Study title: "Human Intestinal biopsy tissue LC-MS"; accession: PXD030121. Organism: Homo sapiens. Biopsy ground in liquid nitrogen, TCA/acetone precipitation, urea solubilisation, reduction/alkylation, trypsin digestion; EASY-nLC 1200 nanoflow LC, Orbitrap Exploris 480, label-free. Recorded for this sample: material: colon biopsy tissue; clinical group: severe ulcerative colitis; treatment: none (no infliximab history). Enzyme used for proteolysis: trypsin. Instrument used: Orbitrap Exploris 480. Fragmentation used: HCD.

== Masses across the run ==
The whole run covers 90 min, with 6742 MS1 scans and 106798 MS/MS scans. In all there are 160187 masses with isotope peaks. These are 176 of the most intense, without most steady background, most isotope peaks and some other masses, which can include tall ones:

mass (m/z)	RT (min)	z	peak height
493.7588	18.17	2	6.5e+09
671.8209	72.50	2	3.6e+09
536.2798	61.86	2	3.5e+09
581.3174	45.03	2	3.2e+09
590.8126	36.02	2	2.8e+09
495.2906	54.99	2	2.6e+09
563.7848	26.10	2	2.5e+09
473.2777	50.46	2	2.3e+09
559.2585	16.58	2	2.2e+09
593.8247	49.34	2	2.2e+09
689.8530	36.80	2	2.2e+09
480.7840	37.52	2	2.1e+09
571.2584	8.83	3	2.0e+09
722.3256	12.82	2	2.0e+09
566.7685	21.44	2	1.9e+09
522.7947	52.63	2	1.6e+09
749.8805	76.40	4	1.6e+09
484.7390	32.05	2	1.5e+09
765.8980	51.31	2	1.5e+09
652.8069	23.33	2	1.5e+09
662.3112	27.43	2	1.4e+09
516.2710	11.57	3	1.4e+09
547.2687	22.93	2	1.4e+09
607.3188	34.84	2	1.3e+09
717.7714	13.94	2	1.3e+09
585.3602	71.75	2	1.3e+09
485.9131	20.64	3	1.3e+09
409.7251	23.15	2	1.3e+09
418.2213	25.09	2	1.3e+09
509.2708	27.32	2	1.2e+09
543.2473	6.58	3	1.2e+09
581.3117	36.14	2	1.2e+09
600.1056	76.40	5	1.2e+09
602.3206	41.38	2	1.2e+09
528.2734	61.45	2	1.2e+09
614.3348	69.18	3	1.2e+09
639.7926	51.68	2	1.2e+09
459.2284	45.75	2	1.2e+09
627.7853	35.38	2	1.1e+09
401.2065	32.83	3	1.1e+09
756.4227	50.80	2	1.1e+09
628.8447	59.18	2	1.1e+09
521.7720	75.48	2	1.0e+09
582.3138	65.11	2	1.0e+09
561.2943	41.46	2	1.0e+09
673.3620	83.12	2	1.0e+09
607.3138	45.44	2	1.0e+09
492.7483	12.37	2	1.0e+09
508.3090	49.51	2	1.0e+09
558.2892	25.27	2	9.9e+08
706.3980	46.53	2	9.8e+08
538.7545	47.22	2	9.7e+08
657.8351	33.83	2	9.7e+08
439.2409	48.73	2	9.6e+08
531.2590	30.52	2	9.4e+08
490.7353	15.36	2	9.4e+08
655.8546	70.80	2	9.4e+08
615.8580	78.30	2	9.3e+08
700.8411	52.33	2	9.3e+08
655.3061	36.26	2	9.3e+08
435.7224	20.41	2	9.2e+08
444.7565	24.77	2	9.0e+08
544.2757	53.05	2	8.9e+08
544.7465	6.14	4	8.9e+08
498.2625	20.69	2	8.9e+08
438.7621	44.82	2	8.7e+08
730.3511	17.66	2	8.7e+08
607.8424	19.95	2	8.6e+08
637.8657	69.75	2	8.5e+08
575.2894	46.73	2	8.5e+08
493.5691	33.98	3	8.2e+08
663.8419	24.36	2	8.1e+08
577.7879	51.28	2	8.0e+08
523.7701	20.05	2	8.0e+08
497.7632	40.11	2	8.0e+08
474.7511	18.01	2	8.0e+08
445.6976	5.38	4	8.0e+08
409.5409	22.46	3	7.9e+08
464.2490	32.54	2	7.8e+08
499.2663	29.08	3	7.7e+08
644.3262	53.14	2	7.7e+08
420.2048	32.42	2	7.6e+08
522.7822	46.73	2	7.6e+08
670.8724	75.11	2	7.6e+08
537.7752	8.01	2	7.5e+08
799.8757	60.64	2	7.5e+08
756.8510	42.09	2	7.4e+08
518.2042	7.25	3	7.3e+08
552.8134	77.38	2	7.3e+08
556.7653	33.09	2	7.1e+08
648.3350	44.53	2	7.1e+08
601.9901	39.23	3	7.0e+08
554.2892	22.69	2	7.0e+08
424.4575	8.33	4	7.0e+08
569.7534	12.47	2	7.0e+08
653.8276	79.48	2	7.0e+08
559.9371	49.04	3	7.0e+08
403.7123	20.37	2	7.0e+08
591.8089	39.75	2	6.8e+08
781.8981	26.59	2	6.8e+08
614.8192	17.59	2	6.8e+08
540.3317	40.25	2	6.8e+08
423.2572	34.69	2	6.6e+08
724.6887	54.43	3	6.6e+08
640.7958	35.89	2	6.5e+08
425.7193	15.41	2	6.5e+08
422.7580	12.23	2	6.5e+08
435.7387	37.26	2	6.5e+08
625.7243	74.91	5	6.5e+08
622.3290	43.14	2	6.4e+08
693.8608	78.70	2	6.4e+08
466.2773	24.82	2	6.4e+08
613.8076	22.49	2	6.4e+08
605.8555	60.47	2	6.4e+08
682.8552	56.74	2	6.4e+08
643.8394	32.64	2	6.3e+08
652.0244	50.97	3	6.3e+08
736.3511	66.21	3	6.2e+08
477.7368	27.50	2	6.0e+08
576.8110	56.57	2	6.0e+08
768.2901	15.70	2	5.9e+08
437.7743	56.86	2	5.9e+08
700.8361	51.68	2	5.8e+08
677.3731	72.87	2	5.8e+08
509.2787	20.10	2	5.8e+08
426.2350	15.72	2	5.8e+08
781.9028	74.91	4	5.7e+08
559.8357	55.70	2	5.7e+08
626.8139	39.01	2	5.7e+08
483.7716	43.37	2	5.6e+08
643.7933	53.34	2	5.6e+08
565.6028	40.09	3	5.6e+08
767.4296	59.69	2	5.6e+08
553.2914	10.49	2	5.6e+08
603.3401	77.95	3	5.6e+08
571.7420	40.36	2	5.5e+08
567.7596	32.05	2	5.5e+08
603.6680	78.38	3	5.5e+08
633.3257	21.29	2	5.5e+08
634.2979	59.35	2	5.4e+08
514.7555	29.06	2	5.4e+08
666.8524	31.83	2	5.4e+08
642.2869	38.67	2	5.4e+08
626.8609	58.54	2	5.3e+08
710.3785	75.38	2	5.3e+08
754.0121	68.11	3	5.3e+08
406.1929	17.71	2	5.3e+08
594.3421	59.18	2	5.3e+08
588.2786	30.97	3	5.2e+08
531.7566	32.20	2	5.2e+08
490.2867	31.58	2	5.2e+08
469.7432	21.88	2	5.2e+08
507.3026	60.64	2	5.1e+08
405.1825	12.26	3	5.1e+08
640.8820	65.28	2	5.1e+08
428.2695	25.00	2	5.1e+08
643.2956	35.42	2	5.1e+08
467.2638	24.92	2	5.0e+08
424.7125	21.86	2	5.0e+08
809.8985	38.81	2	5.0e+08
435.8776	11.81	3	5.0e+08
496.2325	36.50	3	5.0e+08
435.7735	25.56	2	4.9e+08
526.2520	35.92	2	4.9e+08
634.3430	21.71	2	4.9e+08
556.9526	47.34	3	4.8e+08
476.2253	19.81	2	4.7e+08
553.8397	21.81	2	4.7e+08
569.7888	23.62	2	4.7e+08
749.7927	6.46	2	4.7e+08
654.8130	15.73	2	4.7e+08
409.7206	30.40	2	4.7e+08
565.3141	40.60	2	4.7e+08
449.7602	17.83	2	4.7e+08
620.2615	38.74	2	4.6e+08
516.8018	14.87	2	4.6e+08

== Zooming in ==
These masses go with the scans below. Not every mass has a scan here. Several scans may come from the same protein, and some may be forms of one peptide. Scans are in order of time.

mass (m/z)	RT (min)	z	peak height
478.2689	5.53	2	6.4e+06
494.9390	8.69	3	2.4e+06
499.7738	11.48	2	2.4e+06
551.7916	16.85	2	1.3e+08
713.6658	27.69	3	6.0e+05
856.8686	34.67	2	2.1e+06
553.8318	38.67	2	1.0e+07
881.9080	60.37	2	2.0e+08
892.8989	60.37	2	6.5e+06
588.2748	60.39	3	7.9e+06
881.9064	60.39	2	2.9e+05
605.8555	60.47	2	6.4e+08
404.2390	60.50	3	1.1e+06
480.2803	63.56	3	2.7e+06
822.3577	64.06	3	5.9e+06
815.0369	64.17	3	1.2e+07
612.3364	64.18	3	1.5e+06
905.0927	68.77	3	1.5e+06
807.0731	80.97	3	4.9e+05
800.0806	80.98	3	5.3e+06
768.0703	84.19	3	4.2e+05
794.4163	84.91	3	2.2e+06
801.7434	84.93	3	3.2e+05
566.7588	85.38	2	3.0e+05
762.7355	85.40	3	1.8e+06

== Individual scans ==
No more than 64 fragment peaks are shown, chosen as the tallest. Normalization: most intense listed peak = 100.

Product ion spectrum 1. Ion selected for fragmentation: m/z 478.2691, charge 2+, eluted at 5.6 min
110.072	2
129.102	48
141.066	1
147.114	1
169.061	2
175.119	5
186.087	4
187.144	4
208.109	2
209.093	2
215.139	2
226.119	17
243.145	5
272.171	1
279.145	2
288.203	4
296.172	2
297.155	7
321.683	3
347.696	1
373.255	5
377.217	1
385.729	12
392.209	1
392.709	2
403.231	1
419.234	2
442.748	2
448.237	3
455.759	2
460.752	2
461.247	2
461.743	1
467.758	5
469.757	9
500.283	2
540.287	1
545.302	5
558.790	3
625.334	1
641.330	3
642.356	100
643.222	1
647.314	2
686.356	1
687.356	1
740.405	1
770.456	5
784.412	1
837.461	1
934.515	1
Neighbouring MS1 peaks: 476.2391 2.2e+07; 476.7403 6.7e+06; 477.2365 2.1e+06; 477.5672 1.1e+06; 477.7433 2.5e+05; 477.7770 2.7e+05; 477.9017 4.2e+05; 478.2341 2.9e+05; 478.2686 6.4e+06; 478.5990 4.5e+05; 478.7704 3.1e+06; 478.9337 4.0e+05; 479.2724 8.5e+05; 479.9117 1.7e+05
Shortlist:
- ANKPGDVVR	high, 99%
Protein: Cytosol aminopeptidase (LAP3, P28838)
Peak identities: 169.061 (b2-17), 175.119 (y1), 186.087 (b2), 226.119 (b5-17^2+), 243.145 (internal-NK), 296.172 (b3-18), 297.155 (b3-17), 321.683 (y6^2+), 373.255 (y3), 377.217 (y7-17^2+), 385.729 (y7^2+), 442.748 (y8^2+), 469.757 (prec-17^2+), 545.302 (y5), 625.334 (y6-17), 642.356 (y6), 770.456 (y7)

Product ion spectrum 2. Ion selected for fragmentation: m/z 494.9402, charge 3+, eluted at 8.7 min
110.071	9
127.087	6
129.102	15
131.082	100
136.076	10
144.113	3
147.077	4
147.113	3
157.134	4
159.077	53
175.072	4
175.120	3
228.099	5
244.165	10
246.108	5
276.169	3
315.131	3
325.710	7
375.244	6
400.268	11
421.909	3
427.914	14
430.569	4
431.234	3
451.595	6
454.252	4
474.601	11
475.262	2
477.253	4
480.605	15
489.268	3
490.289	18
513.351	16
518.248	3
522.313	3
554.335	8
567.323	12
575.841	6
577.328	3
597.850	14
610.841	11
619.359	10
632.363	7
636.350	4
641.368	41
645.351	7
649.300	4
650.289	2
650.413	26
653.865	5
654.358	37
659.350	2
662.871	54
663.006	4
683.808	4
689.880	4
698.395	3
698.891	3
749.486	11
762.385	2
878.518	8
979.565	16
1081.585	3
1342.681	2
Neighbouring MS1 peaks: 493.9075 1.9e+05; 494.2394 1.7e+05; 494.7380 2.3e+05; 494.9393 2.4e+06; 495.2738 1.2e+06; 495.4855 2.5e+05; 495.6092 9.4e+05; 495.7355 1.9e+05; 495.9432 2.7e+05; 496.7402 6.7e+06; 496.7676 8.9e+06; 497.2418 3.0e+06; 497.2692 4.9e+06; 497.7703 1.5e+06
Shortlist:
- SASSK(+43.01)TEVHIRPK	fairly high, 90%
Protein: Cytosol aminopeptidase (LAP3, P28838)
Peak identities: 110.071 (imm. H), 129.102 (y1-18), 131.082 (a2), 147.077 (internal-SS-28), 147.113 (y1), 159.077 (b2), 175.072 (internal-SS), 228.099 (b3-18), 244.165 (y2), 246.108 (b3), 315.131 (b4-18), 325.710 (y5^2+), 375.244 (y6^2+), 400.268 (y3), 489.268 (prec-17^3+), 490.289 (y8^2+), 513.351 (y4), 567.323 (y9-17^2+), 575.841 (y9^2+), 610.841 (y10-17^2+), 619.359 (y10^2+), 650.413 (y5), 653.865 (y11-18^2+), 654.358 (y11-17^2+), 662.871 (y11^2+), 689.880 (y12-17^2+), 698.395 (y12^2+), 698.891 (y12^2+ iso1), 749.486 (y6), 878.518 (y7), 979.565 (y8)

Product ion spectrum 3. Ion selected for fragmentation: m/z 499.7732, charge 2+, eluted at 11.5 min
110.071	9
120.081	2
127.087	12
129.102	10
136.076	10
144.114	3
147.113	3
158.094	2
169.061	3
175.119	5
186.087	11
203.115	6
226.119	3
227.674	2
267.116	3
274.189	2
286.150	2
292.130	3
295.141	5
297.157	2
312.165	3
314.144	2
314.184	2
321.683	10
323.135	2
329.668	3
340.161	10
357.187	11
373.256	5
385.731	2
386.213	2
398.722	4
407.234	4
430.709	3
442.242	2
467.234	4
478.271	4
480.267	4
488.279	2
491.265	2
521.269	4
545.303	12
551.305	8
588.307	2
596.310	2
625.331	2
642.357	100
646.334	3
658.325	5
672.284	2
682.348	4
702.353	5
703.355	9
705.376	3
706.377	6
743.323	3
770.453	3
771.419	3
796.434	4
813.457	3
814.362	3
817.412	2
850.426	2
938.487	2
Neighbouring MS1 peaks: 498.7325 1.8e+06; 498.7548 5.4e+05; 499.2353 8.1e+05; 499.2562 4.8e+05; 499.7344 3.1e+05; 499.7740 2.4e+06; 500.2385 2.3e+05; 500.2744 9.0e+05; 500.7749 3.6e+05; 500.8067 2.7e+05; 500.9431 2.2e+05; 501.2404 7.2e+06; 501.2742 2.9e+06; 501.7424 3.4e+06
Compared with scan 1, the neutral mass is about 43.01 Da heavier. Shared peaks include that scan's b2, y1, y3, y5, y6 and y6^2+. Shifted by that mass, divided by the ion's charge: that scan's y7 to 813.457, y7^2+ to 407.234.
Shortlist:
- ANK(+43.01)PGDVVR	fairly high, 90%
Protein: Cytosol aminopeptidase (LAP3, P28838)
Peak identities: 158.094 (a2), 169.061 (b2-17), 175.119 (y1), 186.087 (b2), 274.189 (y2), 286.150 (internal-NK(+43.01)), 321.683 (y6^2+), 340.161 (b3-17), 357.187 (b3), 373.256 (y3), 398.722 (y7-17^2+), 407.234 (y7^2+), 488.279 (y4), 491.265 (prec-17^2+), 545.303 (y5), 625.331 (y6-17), 642.357 (y6), 796.434 (y7-17), 813.457 (y7)

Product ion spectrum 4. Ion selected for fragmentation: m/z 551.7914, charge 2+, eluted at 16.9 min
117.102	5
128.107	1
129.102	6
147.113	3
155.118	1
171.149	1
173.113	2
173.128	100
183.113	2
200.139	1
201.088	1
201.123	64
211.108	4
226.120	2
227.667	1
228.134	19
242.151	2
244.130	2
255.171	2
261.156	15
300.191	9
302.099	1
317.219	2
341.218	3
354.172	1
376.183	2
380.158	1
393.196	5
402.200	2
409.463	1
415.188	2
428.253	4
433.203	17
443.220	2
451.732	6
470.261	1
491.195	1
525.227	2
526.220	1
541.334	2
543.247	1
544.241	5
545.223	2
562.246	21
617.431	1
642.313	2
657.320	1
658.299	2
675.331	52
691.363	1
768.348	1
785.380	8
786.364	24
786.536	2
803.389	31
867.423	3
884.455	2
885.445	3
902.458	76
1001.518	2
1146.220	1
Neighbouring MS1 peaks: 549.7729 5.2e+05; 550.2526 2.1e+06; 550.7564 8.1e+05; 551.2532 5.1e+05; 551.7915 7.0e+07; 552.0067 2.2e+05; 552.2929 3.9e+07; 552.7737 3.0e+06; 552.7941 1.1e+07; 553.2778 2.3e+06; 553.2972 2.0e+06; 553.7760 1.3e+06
Shortlist:
- TVVQLEGDNK	high, 99%
Protein: Fatty acid-binding protein, liver (FABP1, P07148) (or a close relative)
Peak identities: 129.102 (y1-18), 147.113 (y1), 173.128 (a2), 183.113 (b2-18), 200.139 (internal-VQ-28), 201.123 (b2), 228.134 (internal-VQ), 242.151 (internal-QL), 244.130 (y2-17), 261.156 (y2), 300.191 (b3), 302.099 (internal-EGD), 341.218 (internal-VQL), 376.183 (y3), 393.196 (y7-18^2+), 402.200 (y7^2+), 428.253 (b4), 433.203 (y4), 443.220 (y8-17^2+), 451.732 (y8^2+), 470.261 (internal-VQLE), 541.334 (b5), 544.241 (y5-18), 545.223 (y5-17), 562.246 (y5), 657.320 (y6-18), 658.299 (y6-17), 675.331 (y6), 785.380 (y7-18), 786.364 (y7-17), 803.389 (y7), 884.455 (y8-18), 902.458 (y8), 1001.518 (y9)

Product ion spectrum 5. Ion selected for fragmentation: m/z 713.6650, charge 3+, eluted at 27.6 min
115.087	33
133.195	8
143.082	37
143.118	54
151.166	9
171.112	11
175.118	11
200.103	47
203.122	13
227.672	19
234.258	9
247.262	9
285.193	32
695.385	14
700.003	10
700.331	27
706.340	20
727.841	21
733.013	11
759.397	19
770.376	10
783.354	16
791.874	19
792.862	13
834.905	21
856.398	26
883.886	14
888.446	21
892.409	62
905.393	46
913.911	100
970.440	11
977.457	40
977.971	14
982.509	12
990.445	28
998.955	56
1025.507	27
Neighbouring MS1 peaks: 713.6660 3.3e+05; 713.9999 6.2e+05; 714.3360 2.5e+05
Shortlist:
- AAGIDEQENWHEGK(+43.01)ENIR	medium, 65%
Protein: Cytosol aminopeptidase (LAP3, P28838), if the peptide is right
Peak identities: 115.087 (a2), 143.082 (b2), 143.118 (internal-GI-28), 171.112 (internal-GI), 175.118 (y1), 200.103 (b3), 727.841 (y11^2+), 759.397 (y6), 783.354 (y12-17^2+), 791.874 (y12^2+), 856.398 (y13^2+), 888.446 (y7), 905.393 (y14-17^2+), 913.911 (y14^2+), 970.440 (y15^2+), 990.445 (y16-17^2+), 998.955 (y16^2+), 1025.507 (y8)

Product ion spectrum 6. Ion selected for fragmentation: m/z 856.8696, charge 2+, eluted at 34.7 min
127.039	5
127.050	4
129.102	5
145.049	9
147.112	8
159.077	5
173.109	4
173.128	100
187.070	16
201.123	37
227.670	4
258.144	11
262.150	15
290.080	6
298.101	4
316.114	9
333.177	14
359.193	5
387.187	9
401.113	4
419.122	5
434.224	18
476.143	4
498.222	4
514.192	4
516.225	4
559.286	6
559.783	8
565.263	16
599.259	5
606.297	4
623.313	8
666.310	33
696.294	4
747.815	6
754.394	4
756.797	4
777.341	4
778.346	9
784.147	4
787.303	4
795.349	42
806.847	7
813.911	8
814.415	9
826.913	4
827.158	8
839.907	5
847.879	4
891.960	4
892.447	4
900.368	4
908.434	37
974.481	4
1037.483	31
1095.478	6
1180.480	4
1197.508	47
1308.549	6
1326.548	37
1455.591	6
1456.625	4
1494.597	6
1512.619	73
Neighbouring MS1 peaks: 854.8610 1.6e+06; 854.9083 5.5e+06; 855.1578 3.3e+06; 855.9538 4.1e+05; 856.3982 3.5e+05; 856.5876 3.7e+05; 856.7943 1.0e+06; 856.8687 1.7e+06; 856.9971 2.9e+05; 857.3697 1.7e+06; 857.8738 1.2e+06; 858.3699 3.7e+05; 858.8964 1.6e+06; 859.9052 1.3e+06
Shortlist:
- TVGEEC(+57.02)ELETMTGEK	high, 99%
Protein: Fatty acid-binding protein, liver (FABP1, P07148) (or a close relative)
Peak identities: 129.102 (y1-18), 147.112 (y1), 159.077 (internal-TG), 173.128 (a2), 187.070 (internal-GE), 201.123 (b2), 258.144 (b3), 290.080 (internal-EC(+57.02)), 298.101 (internal-GEE-18), 316.114 (internal-GEE), 333.177 (y3), 359.193 (a4), 387.187 (b4), 401.113 (internal-EEC(+57.02)-18), 419.122 (internal-EEC(+57.02)), 434.224 (y4), 476.143 (internal-GEEC(+57.02)), 498.222 (b5-18), 516.225 (b5), 565.263 (y5), 599.259 (y10^2+), 666.310 (y6), 777.341 (y7-18), 795.349 (y7), 900.368 (b8-18), 908.434 (y8), 1037.483 (y9), 1180.480 (y10-17), 1197.508 (y10), 1308.549 (y11-18), 1326.548 (y11), 1455.591 (y12), 1494.597 (y13-18), 1512.619 (y13)

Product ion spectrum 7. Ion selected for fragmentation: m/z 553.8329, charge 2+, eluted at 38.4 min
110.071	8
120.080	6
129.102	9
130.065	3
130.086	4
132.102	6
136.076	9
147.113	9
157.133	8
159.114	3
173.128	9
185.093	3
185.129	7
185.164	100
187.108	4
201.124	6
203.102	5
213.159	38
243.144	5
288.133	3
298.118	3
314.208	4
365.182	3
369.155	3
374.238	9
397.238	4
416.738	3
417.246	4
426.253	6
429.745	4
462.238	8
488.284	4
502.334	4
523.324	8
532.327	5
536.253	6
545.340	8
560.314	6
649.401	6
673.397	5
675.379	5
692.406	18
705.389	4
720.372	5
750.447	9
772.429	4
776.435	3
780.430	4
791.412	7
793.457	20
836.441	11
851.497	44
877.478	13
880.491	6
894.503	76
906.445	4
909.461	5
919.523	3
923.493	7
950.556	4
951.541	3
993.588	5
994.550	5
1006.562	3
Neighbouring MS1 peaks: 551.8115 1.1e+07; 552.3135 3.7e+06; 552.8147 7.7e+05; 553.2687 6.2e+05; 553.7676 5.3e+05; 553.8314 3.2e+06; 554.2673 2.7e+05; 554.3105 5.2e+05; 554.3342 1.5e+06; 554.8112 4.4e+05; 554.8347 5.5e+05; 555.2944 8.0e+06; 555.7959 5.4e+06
Shortlist:
- LVTTFK(+43.01)NIK	fairly high, 90%
Protein: Fatty acid-binding protein, liver (FABP1, P07148) (or a close relative)
Peak identities: 120.080 (imm. F), 129.102 (y1-18), 130.086 (y1-17), 147.113 (y1), 173.128 (internal-VT-28), 185.093 (internal-TT-18), 185.164 (a2), 201.124 (internal-VT), 203.102 (internal-TT), 213.159 (b2), 314.208 (b3), 374.238 (y3), 488.284 (y8-18^2+), 545.340 (y4), 675.379 (y5-17), 692.406 (y5), 776.435 (y6-17), 793.457 (y6), 877.478 (y7-17), 894.503 (y7)

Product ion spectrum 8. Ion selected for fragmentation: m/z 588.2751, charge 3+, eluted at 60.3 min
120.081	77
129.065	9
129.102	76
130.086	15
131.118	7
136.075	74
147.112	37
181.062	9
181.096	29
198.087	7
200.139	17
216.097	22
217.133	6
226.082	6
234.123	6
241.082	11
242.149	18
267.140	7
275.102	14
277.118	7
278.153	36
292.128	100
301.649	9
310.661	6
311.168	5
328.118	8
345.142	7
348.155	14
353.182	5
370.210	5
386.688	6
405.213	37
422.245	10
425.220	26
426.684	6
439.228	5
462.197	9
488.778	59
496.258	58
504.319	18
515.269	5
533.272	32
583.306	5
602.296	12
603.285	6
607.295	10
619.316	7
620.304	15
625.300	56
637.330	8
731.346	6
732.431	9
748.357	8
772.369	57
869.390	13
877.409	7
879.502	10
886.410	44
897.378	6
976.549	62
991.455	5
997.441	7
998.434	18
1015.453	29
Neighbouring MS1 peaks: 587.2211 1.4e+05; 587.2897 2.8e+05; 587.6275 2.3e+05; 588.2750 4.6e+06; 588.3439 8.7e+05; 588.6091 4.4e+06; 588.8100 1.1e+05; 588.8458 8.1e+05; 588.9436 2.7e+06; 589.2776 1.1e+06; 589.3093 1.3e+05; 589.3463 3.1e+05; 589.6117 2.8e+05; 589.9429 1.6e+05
Shortlist:
- YQLQSQENFEAFMK	high, 99%
Protein: Fatty acid-binding protein, liver (FABP1, P07148)
Peak identities: 120.081 (imm. F), 129.102 (y1-18), 130.086 (y1-17), 136.075 (imm. Y), 147.112 (y1), 198.087 (internal-QS-18), 216.097 (internal-QS), 242.149 (internal-QL), 275.102 (b2-17), 277.118 (internal-FE), 278.153 (y2), 292.128 (b2), 345.142 (internal-SQE), 348.155 (internal-FEA), 370.210 (internal-QLQ), 386.688 (y6^2+), 405.213 (b3), 425.220 (y3), 462.197 (internal-NFEA), 496.258 (y4), 533.272 (b4), 602.296 (b5-18), 607.295 (y5-18), 620.304 (b5), 625.300 (y5), 748.357 (b6), 772.369 (y6), 869.390 (y7-17), 877.409 (b7), 886.410 (y7), 991.455 (b8), 997.441 (y8-18), 998.434 (y8-17), 1015.453 (y8)

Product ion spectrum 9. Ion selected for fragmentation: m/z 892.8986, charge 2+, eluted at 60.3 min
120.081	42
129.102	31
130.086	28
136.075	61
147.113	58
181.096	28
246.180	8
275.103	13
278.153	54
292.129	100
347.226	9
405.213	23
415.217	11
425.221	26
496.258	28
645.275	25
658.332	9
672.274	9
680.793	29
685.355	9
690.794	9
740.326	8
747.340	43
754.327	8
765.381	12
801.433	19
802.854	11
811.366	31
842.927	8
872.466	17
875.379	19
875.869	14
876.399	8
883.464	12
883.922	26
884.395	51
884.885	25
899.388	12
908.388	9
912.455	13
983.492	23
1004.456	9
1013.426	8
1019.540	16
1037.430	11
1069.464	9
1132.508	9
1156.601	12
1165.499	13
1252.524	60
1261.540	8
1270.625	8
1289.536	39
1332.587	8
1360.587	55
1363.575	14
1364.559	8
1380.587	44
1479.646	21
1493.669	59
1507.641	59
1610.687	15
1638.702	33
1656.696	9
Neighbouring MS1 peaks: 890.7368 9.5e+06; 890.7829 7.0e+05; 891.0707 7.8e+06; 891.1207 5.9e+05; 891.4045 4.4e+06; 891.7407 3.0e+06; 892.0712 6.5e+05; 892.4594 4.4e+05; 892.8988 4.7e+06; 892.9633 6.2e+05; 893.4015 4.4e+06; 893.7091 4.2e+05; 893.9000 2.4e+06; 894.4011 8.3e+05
Relative to scan 8, this peptide measures about 21.98 Da heavier. Recurring here: scan 8's b2, b3, y1, y2, y3 and y4. Shifted by that mass: that scan's b7 to 899.388, b8 to 1013.426, y8 to 1037.430.
Shortlist:
- YQLQSQENFEAFMK with a sodium ion in place of a proton (+21.982 Da) (unlocalised)	fairly high, 90%
Protein: Fatty acid-binding protein, liver (FABP1, P07148)
Peak identities: 120.081 (imm. F), 129.102 (y1-18), 130.086 (y1-17), 136.075 (imm. Y), 147.113 (y1), 275.103 (b2-17), 278.153 (y2), 292.129 (b2), 405.213 (b3), 425.221 (y3), 496.258 (y4), 690.794 (y11^2+), 747.340 (y12^2+), 802.854 (y13-17^2+), 811.366 (y13^2+), 884.395 (prec-17^2+), 899.388 (b7), 1013.426 (b8), 1037.430 (y8), 1165.499 (y9), 1252.524 (y10), 1261.540 (a10), 1289.536 (b10), 1332.587 (a11), 1360.587 (b11), 1363.575 (y11-17), 1380.587 (y11), 1479.646 (a12), 1493.669 (y12), 1507.641 (b12), 1610.687 (a13), 1638.702 (b13)

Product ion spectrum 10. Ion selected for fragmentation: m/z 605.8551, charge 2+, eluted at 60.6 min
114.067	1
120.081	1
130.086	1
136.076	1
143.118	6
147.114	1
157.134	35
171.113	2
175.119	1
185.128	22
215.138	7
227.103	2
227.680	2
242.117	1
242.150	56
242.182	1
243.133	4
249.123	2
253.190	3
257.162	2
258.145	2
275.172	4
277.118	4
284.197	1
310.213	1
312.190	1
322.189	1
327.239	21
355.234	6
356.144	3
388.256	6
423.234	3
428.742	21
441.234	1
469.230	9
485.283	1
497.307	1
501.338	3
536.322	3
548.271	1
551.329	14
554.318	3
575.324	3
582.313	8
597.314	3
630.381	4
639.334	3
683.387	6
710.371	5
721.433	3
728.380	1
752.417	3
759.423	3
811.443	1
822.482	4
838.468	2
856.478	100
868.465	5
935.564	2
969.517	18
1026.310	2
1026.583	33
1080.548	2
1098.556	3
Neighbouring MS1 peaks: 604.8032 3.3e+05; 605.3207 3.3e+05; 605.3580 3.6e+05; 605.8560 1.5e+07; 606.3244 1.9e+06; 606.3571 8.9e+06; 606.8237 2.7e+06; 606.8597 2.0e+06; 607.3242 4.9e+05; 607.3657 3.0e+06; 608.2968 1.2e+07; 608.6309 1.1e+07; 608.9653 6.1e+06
Shortlist:
- AIGLPEELIQK	high, 99%
Protein: Fatty acid-binding protein, liver (FABP1, P07148)
Peak identities: 130.086 (y1-17), 143.118 (internal-IG-28), 147.114 (y1), 157.134 (a2), 171.113 (internal-IG), 185.128 (b2), 215.138 (internal-EL-28), 227.103 (internal-PE), 242.150 (b3), 243.133 (internal-EL), 257.162 (y2-18), 258.145 (y2-17), 275.172 (y2), 284.197 (internal-IGL), 327.239 (a4), 355.234 (b4), 356.144 (internal-PEE), 388.256 (y3), 428.742 (y7^2+), 469.230 (internal-LPEE), 485.283 (y8^2+), 501.338 (y4), 582.313 (internal-PEELI), 630.381 (y5), 710.371 (b7), 759.423 (y6), 838.468 (y7-18), 856.478 (y7), 1026.583 (y9)

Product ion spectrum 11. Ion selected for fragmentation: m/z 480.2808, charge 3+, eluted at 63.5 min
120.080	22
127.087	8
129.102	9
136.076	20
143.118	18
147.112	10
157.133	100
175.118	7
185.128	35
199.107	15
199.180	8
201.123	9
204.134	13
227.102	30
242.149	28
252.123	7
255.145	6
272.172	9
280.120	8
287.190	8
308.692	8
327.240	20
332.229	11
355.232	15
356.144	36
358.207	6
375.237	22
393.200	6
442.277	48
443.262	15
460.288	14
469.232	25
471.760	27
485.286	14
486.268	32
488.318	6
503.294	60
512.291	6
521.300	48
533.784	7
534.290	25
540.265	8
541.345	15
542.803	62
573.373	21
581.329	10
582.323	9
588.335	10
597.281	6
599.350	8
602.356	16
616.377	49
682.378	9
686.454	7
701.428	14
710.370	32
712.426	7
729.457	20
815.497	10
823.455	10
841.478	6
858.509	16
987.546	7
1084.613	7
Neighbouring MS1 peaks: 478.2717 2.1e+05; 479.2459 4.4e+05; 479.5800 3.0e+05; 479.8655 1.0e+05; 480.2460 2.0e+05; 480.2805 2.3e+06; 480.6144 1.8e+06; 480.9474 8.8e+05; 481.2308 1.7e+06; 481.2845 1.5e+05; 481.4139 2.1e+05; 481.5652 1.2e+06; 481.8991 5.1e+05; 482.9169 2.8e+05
Against scan 10, this peptide measures about 228.12 Da heavier. The peaks in common include scan 10's b2, b3, b4, b7 and y1. Moved by the same mass: scan 10's y2 to 503.294 (y4 here), y3 to 616.377 (y5 here), y4 to 729.457 (y6 here), y5 to 858.509 (y7 here), y6 to 987.546 (y8 here).
Shortlist:
- AIGLPEELIQK(+43.01)GK	fairly high, 90%
Protein: Fatty acid-binding protein, liver (FABP1, P07148)
Peak identities: 129.102 (y1-18), 147.112 (y1), 157.133 (a2), 185.128 (b2), 199.107 (internal-PE-28), 204.134 (y2), 227.102 (internal-PE), 242.149 (b3), 308.692 (y5^2+), 327.240 (a4), 355.232 (b4), 356.144 (internal-PEE), 358.207 (y3-17), 375.237 (y3), 469.232 (internal-LPEE), 485.286 (y4-18), 486.268 (y4-17), 503.294 (y4), 534.290 (y9-17^2+), 542.803 (y9^2+), 581.329 (b6), 599.350 (y10^2+), 616.377 (y5), 682.378 (a7), 710.370 (b7), 729.457 (y6), 823.455 (b8), 841.478 (y7-17), 858.509 (y7), 987.546 (y8)

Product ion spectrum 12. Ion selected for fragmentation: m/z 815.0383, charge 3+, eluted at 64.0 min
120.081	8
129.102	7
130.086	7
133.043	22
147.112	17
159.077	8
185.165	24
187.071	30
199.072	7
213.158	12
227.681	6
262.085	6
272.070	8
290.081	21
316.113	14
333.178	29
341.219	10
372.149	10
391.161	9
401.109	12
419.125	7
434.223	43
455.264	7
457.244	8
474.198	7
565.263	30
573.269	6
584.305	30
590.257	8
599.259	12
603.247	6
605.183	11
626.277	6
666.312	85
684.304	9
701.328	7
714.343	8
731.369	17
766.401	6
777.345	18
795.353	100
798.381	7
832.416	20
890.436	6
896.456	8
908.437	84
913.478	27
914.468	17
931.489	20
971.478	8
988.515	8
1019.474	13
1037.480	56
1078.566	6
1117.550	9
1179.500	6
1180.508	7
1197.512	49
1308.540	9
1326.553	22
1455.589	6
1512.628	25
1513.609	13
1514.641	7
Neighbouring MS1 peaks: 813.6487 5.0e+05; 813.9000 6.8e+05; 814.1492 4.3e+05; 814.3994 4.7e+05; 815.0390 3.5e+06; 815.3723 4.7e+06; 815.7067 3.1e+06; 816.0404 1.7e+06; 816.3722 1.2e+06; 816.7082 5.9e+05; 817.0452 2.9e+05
Compared with scan 6, this peptide measures about 730.37 Da heavier. Recurring here: scan 6's y7, y8, y9, y10, y10^2+, y11, y12 and y13. Shifted by that mass: that scan's b2 to 931.489 (b8 here), b3 to 988.515 (b9 here), b4 to 1117.550 (b10 here).
Shortlist:
- VIQNEFTVGEEC(+57.02)ELETMTGEK	high, 99%
Protein: Fatty acid-binding protein, liver (FABP1, P07148) (or a close relative)
Peak identities: 120.081 (imm. F), 129.102 (y1-18), 130.086 (y1-17), 133.043 (imm. C(cam)), 147.112 (y1), 159.077 (internal-TG), 185.165 (a2), 187.071 (internal-GE), 213.158 (b2), 262.085 (internal-EC(+57.02)-28), 272.070 (internal-EC(+57.02)-18), 290.081 (internal-EC(+57.02)), 316.113 (internal-GEE), 333.178 (y3), 341.219 (b3), 372.149 (internal-QNE), 391.161 (internal-NEF), 401.109 (internal-EEC(+57.02)-18), 419.125 (internal-EEC(+57.02)), 434.223 (y4), 455.264 (b4), 565.263 (y5), 584.305 (b5), 590.257 (y10-18^2+), 599.259 (y10^2+), 666.312 (y6), 714.343 (b6-17), 731.369 (b6), 777.345 (y7-18), 795.353 (y7), 832.416 (b7), 890.436 (y8-18), 908.437 (y8), 913.478 (b8-18), 914.468 (b8-17), 931.489 (b8), 971.478 (b9-17), 988.515 (b9), 1019.474 (y9-18), 1037.480 (y9), 1117.550 (b10), 1179.500 (y10-18), 1180.508 (y10-18 iso1), 1197.512 (y10), 1308.540 (y11-18), 1326.553 (y11), 1455.589 (y12), 1512.628 (y13)

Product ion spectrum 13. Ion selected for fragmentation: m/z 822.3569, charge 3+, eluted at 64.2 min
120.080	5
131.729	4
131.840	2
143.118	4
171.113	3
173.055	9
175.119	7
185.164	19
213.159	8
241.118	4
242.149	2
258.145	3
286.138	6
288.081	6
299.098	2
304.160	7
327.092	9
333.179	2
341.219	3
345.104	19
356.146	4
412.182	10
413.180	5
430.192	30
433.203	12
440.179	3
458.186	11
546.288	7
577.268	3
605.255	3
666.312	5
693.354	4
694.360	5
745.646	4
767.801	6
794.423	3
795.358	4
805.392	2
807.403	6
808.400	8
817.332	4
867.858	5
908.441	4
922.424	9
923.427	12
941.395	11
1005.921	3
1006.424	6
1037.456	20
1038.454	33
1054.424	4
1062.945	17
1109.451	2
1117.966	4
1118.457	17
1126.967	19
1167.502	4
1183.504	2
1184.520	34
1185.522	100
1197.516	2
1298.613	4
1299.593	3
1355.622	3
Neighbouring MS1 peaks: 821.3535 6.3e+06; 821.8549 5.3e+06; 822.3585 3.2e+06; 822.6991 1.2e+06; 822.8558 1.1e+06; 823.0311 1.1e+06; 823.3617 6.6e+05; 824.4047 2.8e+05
Against scan 12, the neutral mass is about 21.96 Da heavier. The peaks in common include scan 12's b2, b3, y3, y6, y7, y8 and y10.
Shortlist:
- VIQNEFTVGEEC(+57.02)ELETMTGEK + a sodium ion in place of a proton (+21.982 Da) (site open)	fairly high, 90%
Protein: Fatty acid-binding protein, liver (FABP1, P07148) (or a close relative)
Peak identities: 120.080 (imm. F), 185.164 (a2), 213.159 (b2), 258.145 (y2-18), 333.179 (y3), 341.219 (b3), 666.312 (y6), 767.801 (y13^2+), 795.358 (y7), 817.332 (y14^2+), 867.858 (y15^2+), 908.441 (y8), 941.395 (y16^2+), 1005.921 (y17^2+), 1006.424 (y17^2+ iso1), 1054.424 (y18-17^2+), 1062.945 (y18^2+), 1117.966 (y19-18^2+), 1118.457 (y19-17^2+), 1126.967 (y19^2+), 1183.504 (y20^2+), 1197.516 (y10)

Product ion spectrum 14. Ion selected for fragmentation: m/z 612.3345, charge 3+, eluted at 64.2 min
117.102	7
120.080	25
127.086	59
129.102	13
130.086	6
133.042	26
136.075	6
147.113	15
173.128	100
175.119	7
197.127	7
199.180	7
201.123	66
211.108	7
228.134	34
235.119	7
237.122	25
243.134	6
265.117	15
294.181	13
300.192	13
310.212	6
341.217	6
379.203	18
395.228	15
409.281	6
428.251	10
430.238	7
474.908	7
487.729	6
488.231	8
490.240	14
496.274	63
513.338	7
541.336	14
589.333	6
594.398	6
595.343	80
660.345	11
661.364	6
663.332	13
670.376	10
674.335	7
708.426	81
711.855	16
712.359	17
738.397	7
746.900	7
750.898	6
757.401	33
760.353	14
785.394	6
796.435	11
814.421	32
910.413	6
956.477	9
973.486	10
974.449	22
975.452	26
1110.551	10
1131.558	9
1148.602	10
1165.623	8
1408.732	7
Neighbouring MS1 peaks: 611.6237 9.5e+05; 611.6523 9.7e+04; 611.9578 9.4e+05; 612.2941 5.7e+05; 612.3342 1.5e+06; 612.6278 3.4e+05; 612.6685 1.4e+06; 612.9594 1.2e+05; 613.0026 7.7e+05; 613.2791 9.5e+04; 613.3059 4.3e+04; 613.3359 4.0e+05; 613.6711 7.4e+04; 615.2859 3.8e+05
Relative to scan 4, the neutral mass is about 732.41 Da heavier. Recurring here: that scan's b2, b3, b4, b5 and y1. Moved by the same mass: scan 4's y4 to 1165.623 (y10 here).
Shortlist:
- TVVQLEGDNK(+43.01)LVTTFK	fairly high, 90%
Protein: Fatty acid-binding protein, liver (FABP1, P07148) (or a close relative)
Peak identities: 120.080 (imm. F), 129.102 (y1-18), 130.086 (y1-17), 147.113 (y1), 173.128 (a2), 201.123 (b2), 228.134 (internal-VQ), 243.134 (internal-LE), 294.181 (y2), 300.192 (b3), 341.217 (internal-VQL), 395.228 (y3), 428.251 (b4), 496.274 (y4), 513.338 (a5), 541.336 (b5), 595.343 (y5), 661.364 (b12-18^2+), 670.376 (b6), 708.426 (y6), 956.477 (b9), 1110.551 (b10-17), 1148.602 (y10-17), 1165.623 (y10)

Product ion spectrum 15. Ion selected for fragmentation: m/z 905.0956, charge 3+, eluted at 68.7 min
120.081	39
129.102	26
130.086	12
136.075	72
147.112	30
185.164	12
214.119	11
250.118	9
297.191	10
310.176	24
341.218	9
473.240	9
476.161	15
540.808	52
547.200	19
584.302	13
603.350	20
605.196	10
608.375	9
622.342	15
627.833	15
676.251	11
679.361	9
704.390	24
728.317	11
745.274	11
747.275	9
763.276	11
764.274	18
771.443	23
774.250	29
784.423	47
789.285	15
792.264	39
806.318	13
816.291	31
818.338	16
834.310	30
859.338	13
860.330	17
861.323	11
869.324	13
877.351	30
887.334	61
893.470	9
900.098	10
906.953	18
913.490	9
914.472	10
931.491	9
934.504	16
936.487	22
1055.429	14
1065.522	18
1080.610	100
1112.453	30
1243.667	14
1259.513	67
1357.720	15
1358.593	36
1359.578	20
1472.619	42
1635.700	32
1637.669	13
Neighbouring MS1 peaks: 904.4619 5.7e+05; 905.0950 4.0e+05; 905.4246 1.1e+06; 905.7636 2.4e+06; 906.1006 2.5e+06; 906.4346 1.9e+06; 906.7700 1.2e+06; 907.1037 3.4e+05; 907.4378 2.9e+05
Shortlist:
- VIQNEFTVGEEC(+57.02)ELETMTGEK(+43.01)VK	low, 40%
Protein: Fatty acid-binding protein, liver (FABP1, P07148) (or a close relative), if the peptide is right
Peak identities: 120.081 (imm. F), 129.102 (y1-18), 130.086 (y1-17), 147.112 (y1), 185.164 (a2), 341.218 (b3), 584.302 (b5), 603.350 (y5), 704.390 (y6), 913.490 (b8-18), 914.472 (b8-17), 931.491 (b8), 936.487 (y8), 1065.522 (y9)

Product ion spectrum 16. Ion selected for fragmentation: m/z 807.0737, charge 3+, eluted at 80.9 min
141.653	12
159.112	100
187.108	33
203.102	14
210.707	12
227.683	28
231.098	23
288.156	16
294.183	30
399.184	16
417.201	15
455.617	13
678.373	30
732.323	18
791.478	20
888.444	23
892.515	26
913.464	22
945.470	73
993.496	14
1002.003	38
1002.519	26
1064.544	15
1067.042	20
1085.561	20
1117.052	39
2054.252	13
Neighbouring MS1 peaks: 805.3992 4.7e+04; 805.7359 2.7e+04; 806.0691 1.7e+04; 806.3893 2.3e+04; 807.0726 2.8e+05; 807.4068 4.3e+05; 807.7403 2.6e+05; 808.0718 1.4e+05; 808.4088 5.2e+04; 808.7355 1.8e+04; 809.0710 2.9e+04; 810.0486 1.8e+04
Shortlist:
- SVTELNGDIITNTM(+15.99)TLGDIVFK, carrying a sodium ion in place of a proton (+21.982 Da) at an undetermined site	low, 40%
Protein: Fatty acid-binding protein, liver (FABP1, P07148) (or a close relative), if the peptide is right
Peak identities: 159.112 (a2), 187.108 (b2), 203.102 (internal-TE-28), 231.098 (internal-TE), 288.156 (b3), 294.183 (y2), 399.184 (b4-18), 417.201 (b4), 678.373 (y6), 791.478 (y7), 888.444 (y16^2+), 892.515 (y8), 945.470 (y17^2+), 993.496 (y18-17^2+), 1002.003 (y18^2+), 1064.544 (b10), 1117.052 (y20^2+)

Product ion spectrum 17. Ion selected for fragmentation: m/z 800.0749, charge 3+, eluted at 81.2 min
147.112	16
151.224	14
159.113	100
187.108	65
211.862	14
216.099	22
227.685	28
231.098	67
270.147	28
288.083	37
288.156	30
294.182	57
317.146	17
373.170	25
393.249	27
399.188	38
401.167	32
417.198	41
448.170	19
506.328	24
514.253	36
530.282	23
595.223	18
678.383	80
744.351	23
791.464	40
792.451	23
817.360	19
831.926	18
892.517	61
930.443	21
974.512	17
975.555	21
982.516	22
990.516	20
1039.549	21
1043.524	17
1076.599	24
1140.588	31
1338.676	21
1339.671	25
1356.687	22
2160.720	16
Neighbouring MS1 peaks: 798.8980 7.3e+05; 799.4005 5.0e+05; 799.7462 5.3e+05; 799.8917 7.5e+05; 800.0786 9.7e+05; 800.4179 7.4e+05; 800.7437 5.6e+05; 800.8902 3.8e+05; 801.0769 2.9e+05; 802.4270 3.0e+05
Shortlist:
- SVTELN(+0.98)GDIITNTM(+15.99)TLGDIVFK	fairly high, 95%
Protein: Fatty acid-binding protein, liver (FABP1, P07148) (or a close relative)
Peak identities: 147.112 (y1), 159.113 (a2), 187.108 (b2), 216.099 (internal-TN), 231.098 (internal-TE), 270.147 (b3-18), 288.083 (internal-N(+0.98)GD), 288.156 (b3), 294.182 (y2), 317.146 (internal-TNT), 393.249 (y3), 399.188 (b4-18), 401.167 (internal-LN(+0.98)GD), 417.198 (b4), 506.328 (y4), 530.282 (b5), 678.383 (y6), 791.464 (y7), 817.360 (b8), 892.517 (y8), 930.443 (b9), 975.555 (y9-64), 982.516 (y18-18^2+), 1039.549 (y9), 1043.524 (b10), 1076.599 (y10-64), 1140.588 (y10), 1338.676 (y12-17), 1339.671 (y12-17 iso1)

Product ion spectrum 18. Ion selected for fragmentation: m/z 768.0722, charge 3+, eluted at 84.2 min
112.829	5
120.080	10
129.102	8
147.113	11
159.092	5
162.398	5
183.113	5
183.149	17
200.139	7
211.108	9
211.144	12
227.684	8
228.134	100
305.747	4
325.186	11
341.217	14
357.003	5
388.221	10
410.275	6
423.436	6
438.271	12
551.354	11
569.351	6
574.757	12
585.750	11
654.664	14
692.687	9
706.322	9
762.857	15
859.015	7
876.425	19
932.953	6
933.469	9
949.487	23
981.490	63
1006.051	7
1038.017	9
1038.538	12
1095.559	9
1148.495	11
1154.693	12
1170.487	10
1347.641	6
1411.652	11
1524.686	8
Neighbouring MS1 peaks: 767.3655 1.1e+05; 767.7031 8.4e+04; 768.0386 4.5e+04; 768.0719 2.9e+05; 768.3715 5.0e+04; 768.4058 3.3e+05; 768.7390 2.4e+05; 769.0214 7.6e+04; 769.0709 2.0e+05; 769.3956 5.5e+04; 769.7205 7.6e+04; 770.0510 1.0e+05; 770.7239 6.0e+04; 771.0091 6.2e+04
Shortlist:
- LNLPINIIGLAPLC(+57.02)ENM(+15.99)PSGK plus a sodium ion in place of a proton (+21.982 Da), site not determined	very low, 30%
- LNLPINIIGLAP(+15.99)LC(+57.02)ENMPSGK + a sodium ion in place of a proton (+21.982 Da) (site open)	very low, 10%
Same sequence; the site is what is uncertain.
Protein: Cytosol aminopeptidase (LAP3, P28838), if the peptide is right
Peak identities (first sequence): 129.102 (y1-18), 147.113 (y1), 183.149 (internal-LP-28), 200.139 (a2), 211.108 (b2-17), 211.144 (internal-LP), 228.134 (b2), 325.186 (internal-NLP), 341.217 (b3), 388.221 (y4), 410.275 (a4), 438.271 (b4), 551.354 (b5), 585.750 (y10^2+), 654.664 (y18^3+), 706.322 (y13^2+), 762.857 (y14^2+), 876.425 (y16^2+), 932.953 (y17^2+), 949.487 (y18-64^2+), 981.490 (y18^2+), 1038.017 (y19^2+), 1170.487 (y10), 1347.641 (y13-64), 1411.652 (y13), 1524.686 (y14)

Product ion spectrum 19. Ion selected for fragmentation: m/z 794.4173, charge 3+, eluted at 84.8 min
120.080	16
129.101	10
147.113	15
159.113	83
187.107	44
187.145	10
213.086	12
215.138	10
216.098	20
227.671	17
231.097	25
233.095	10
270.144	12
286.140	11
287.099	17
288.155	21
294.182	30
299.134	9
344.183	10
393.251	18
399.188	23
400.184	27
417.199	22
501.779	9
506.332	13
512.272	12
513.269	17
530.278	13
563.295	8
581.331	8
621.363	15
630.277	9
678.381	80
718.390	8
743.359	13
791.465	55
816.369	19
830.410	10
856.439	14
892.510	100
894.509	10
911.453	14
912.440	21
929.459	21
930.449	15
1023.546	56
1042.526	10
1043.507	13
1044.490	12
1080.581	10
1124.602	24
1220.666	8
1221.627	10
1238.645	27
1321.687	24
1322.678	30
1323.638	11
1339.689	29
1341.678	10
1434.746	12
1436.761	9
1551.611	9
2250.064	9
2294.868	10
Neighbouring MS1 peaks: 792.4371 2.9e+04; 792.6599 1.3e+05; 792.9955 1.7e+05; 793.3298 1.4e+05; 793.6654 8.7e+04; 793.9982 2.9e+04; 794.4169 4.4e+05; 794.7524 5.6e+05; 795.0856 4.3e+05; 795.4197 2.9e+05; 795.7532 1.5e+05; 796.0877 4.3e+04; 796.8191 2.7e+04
Compared with scan 17, this peptide measures about 16.97 Da lighter. Recurring here: that scan's b5, y1, y2, y3, y4, y6, y7 and y8.
Shortlist:
- SVTELNGDIITNTMTLGDIVFK	high, 99%
Protein: Fatty acid-binding protein, liver (FABP1, P07148) (or a close relative)
Peak identities: 120.080 (imm. F), 129.101 (y1-18), 147.113 (y1), 159.113 (a2), 187.107 (b2), 187.145 (internal-IT-28), 213.086 (internal-TE-18), 215.138 (internal-IT), 216.098 (internal-TN), 231.097 (internal-TE), 233.095 (internal-TM), 270.144 (b3-18), 286.140 (internal-GDI), 287.099 (internal-NGD), 288.155 (b3), 294.182 (y2), 344.183 (internal-TEL), 393.251 (y3), 399.188 (b4-18), 400.184 (internal-LNGD), 417.199 (b4), 506.332 (y4), 512.272 (y9^2+), 530.278 (b5), 621.363 (y5), 678.381 (y6), 718.390 (y13-17^2+), 791.465 (y7), 816.369 (b8), 892.510 (y8), 911.453 (b9-18), 912.440 (b9-17), 929.459 (b9), 1023.546 (y9), 1042.526 (b10), 1124.602 (y10), 1221.627 (y11-17), 1238.645 (y11), 1321.687 (y12-18), 1322.678 (y12-17), 1339.689 (y12), 1434.746 (y13-18)

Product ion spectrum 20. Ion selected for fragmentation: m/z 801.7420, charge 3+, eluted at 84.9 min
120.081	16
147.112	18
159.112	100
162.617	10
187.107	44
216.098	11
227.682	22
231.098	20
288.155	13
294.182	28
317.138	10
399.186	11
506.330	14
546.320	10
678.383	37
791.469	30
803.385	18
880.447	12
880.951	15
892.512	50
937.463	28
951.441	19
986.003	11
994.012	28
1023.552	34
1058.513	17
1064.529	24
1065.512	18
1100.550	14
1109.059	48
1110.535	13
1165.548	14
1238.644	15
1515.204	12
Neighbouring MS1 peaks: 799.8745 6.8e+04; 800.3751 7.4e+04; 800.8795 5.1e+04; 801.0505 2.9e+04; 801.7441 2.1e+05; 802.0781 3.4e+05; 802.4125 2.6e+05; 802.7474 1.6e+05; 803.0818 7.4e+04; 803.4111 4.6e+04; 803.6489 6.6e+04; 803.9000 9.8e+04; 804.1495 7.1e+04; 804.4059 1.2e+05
Compared with scan 19, this peptide measures about 21.97 Da heavier. Shared peaks include that scan's y1, y2, y4, y6, y7, y8, y9 and y11. Moved by the same mass: scan 19's b9 to 951.441.
Shortlist:
- SVTELNGDIITNTMTLGDIVFK, carrying a sodium ion in place of a proton (+21.982 Da) at an undetermined site	fairly high, 90%
Protein: Fatty acid-binding protein, liver (FABP1, P07148) (or a close relative)
Peak identities: 120.081 (imm. F), 147.112 (y1), 159.112 (a2), 187.107 (b2), 216.098 (internal-TN), 231.098 (internal-TE), 288.155 (b3), 294.182 (y2), 399.186 (b4-18), 506.330 (y4), 678.383 (y6), 791.469 (y7), 880.447 (y16^2+), 880.951 (y16^2+ iso1), 892.512 (y8), 937.463 (y17^2+), 951.441 (b9), 994.012 (y18^2+), 1023.552 (y9), 1058.513 (y19^2+), 1064.529 (b10), 1100.550 (y20-17^2+), 1109.059 (y20^2+), 1165.548 (b11), 1238.644 (y11)

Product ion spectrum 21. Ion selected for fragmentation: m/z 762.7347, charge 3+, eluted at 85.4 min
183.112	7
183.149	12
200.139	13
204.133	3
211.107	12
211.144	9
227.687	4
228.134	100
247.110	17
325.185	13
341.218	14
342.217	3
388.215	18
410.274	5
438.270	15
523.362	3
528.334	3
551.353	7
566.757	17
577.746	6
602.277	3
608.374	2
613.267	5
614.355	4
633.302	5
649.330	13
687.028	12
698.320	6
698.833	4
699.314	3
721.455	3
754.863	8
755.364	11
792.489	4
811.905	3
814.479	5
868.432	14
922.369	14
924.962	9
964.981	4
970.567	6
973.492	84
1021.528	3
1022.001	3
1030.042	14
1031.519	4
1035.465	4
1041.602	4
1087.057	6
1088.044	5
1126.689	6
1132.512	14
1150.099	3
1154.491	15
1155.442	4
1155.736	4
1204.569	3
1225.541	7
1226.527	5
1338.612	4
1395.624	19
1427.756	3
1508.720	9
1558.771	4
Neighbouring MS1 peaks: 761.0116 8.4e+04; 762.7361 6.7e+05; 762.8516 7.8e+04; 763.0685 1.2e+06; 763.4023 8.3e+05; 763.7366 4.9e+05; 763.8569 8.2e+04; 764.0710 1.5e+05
Shortlist: none found

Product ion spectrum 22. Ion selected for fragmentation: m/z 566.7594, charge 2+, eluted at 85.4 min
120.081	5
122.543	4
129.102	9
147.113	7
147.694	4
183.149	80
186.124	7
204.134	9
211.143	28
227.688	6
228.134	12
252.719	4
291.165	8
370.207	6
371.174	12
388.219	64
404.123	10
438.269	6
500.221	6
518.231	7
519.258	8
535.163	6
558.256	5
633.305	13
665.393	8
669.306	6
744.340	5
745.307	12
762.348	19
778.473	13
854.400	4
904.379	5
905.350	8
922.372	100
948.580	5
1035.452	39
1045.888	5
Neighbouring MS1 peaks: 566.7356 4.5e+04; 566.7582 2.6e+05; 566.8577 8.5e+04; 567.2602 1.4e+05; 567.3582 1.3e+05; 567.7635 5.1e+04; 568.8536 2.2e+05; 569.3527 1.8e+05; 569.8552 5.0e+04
Shortlist:
- PLC(+57.02)ENMPSGK	high, 99%
Protein: Cytosol aminopeptidase (LAP3, P28838)
Peak identities: 129.102 (y1-18), 147.113 (y1), 183.149 (a2), 186.124 (y2-18), 204.134 (y2), 211.143 (b2), 291.165 (y3), 370.207 (y4-18), 371.174 (b3), 388.219 (y4), 404.123 (internal-C(+57.02)EN), 500.221 (b4), 518.231 (y9^2+), 519.258 (y5), 535.163 (internal-C(+57.02)ENM), 558.256 (prec-17^2+), 633.305 (y6), 744.340 (y7-18), 745.307 (b6), 762.348 (y7), 904.379 (y8-18), 905.350 (y8-17), 922.372 (y8), 1035.452 (y9)

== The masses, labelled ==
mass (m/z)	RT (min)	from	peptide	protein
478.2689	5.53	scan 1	ANKPGDVVR	LAP3
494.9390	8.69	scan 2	SASSK(+43.01)TEVHIRPK	LAP3
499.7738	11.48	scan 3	ANK(+43.01)PGDVVR	LAP3
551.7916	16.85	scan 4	TVVQLEGDNK	FABP1 (or a close relative)
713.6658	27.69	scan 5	AAGIDEQENWHEGK(+43.01)ENIR (uncertain)	LAP3, if the peptide is right
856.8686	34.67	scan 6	TVGEEC(+57.02)ELETMTGEK	FABP1 (or a close relative)
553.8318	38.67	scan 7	LVTTFK(+43.01)NIK	FABP1 (or a close relative)
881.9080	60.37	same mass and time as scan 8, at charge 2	YQLQSQENFEAFMK	FABP1
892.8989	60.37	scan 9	YQLQSQENFEAFMK + a sodium ion in place of a proton (+21.982 Da) (site open)	FABP1
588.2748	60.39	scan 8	YQLQSQENFEAFMK	FABP1
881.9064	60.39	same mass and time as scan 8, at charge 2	YQLQSQENFEAFMK	FABP1
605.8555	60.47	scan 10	AIGLPEELIQK	FABP1
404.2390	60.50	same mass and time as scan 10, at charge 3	AIGLPEELIQK	FABP1
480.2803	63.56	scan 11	AIGLPEELIQK(+43.01)GK	FABP1
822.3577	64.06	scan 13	VIQNEFTVGEEC(+57.02)ELETMTGEK and a sodium ion in place of a proton (+21.982 Da), position not fixed by the fragments	FABP1 (or a close relative)
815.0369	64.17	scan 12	VIQNEFTVGEEC(+57.02)ELETMTGEK	FABP1 (or a close relative)
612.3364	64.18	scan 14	TVVQLEGDNK(+43.01)LVTTFK	FABP1 (or a close relative)
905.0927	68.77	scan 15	VIQNEFTVGEEC(+57.02)ELETMTGEK(+43.01)VK (only a guess)	FABP1 (or a close relative), if the peptide is right
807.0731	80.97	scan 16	SVTELNGDIITNTM(+15.99)TLGDIVFK, carrying a sodium ion in place of a proton (+21.982 Da) at an undetermined site (only a guess)	FABP1 (or a close relative), if the peptide is right
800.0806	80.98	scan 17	SVTELN(+0.98)GDIITNTM(+15.99)TLGDIVFK	FABP1 (or a close relative)
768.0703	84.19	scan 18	LNLPINIIGLAPLC(+57.02)ENM(+15.99)PSGK with a sodium ion in place of a proton (+21.982 Da) (unlocalised) (only a guess)	LAP3, if the peptide is right
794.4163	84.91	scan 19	SVTELNGDIITNTMTLGDIVFK	FABP1 (or a close relative)
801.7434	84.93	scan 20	SVTELNGDIITNTMTLGDIVFK and a sodium ion in place of a proton (+21.982 Da), position not fixed by the fragments	FABP1 (or a close relative)
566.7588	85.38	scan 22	PLC(+57.02)ENMPSGK	LAP3
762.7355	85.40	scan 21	no label	-

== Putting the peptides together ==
- Scans 1, 2, 3 and 22: 3 peptides of Cytosol aminopeptidase (LAP3, P28838). These scans cover residues 225-237 and 333-351 of its 519 residues. Scans 5 and 18 may belong here too.
- Scans 4, 6, 7, 8, 9, 10, 11, 12, 13, 14, 17, 19 and 20: 9 peptides of Fatty acid-binding protein, liver (FABP1, P07148). These scans cover residues 7-33, 58-78 and 81-121 of its 127 residues. 6 of the peptides could also come from a close relative. Scans 15 and 16 may belong here too.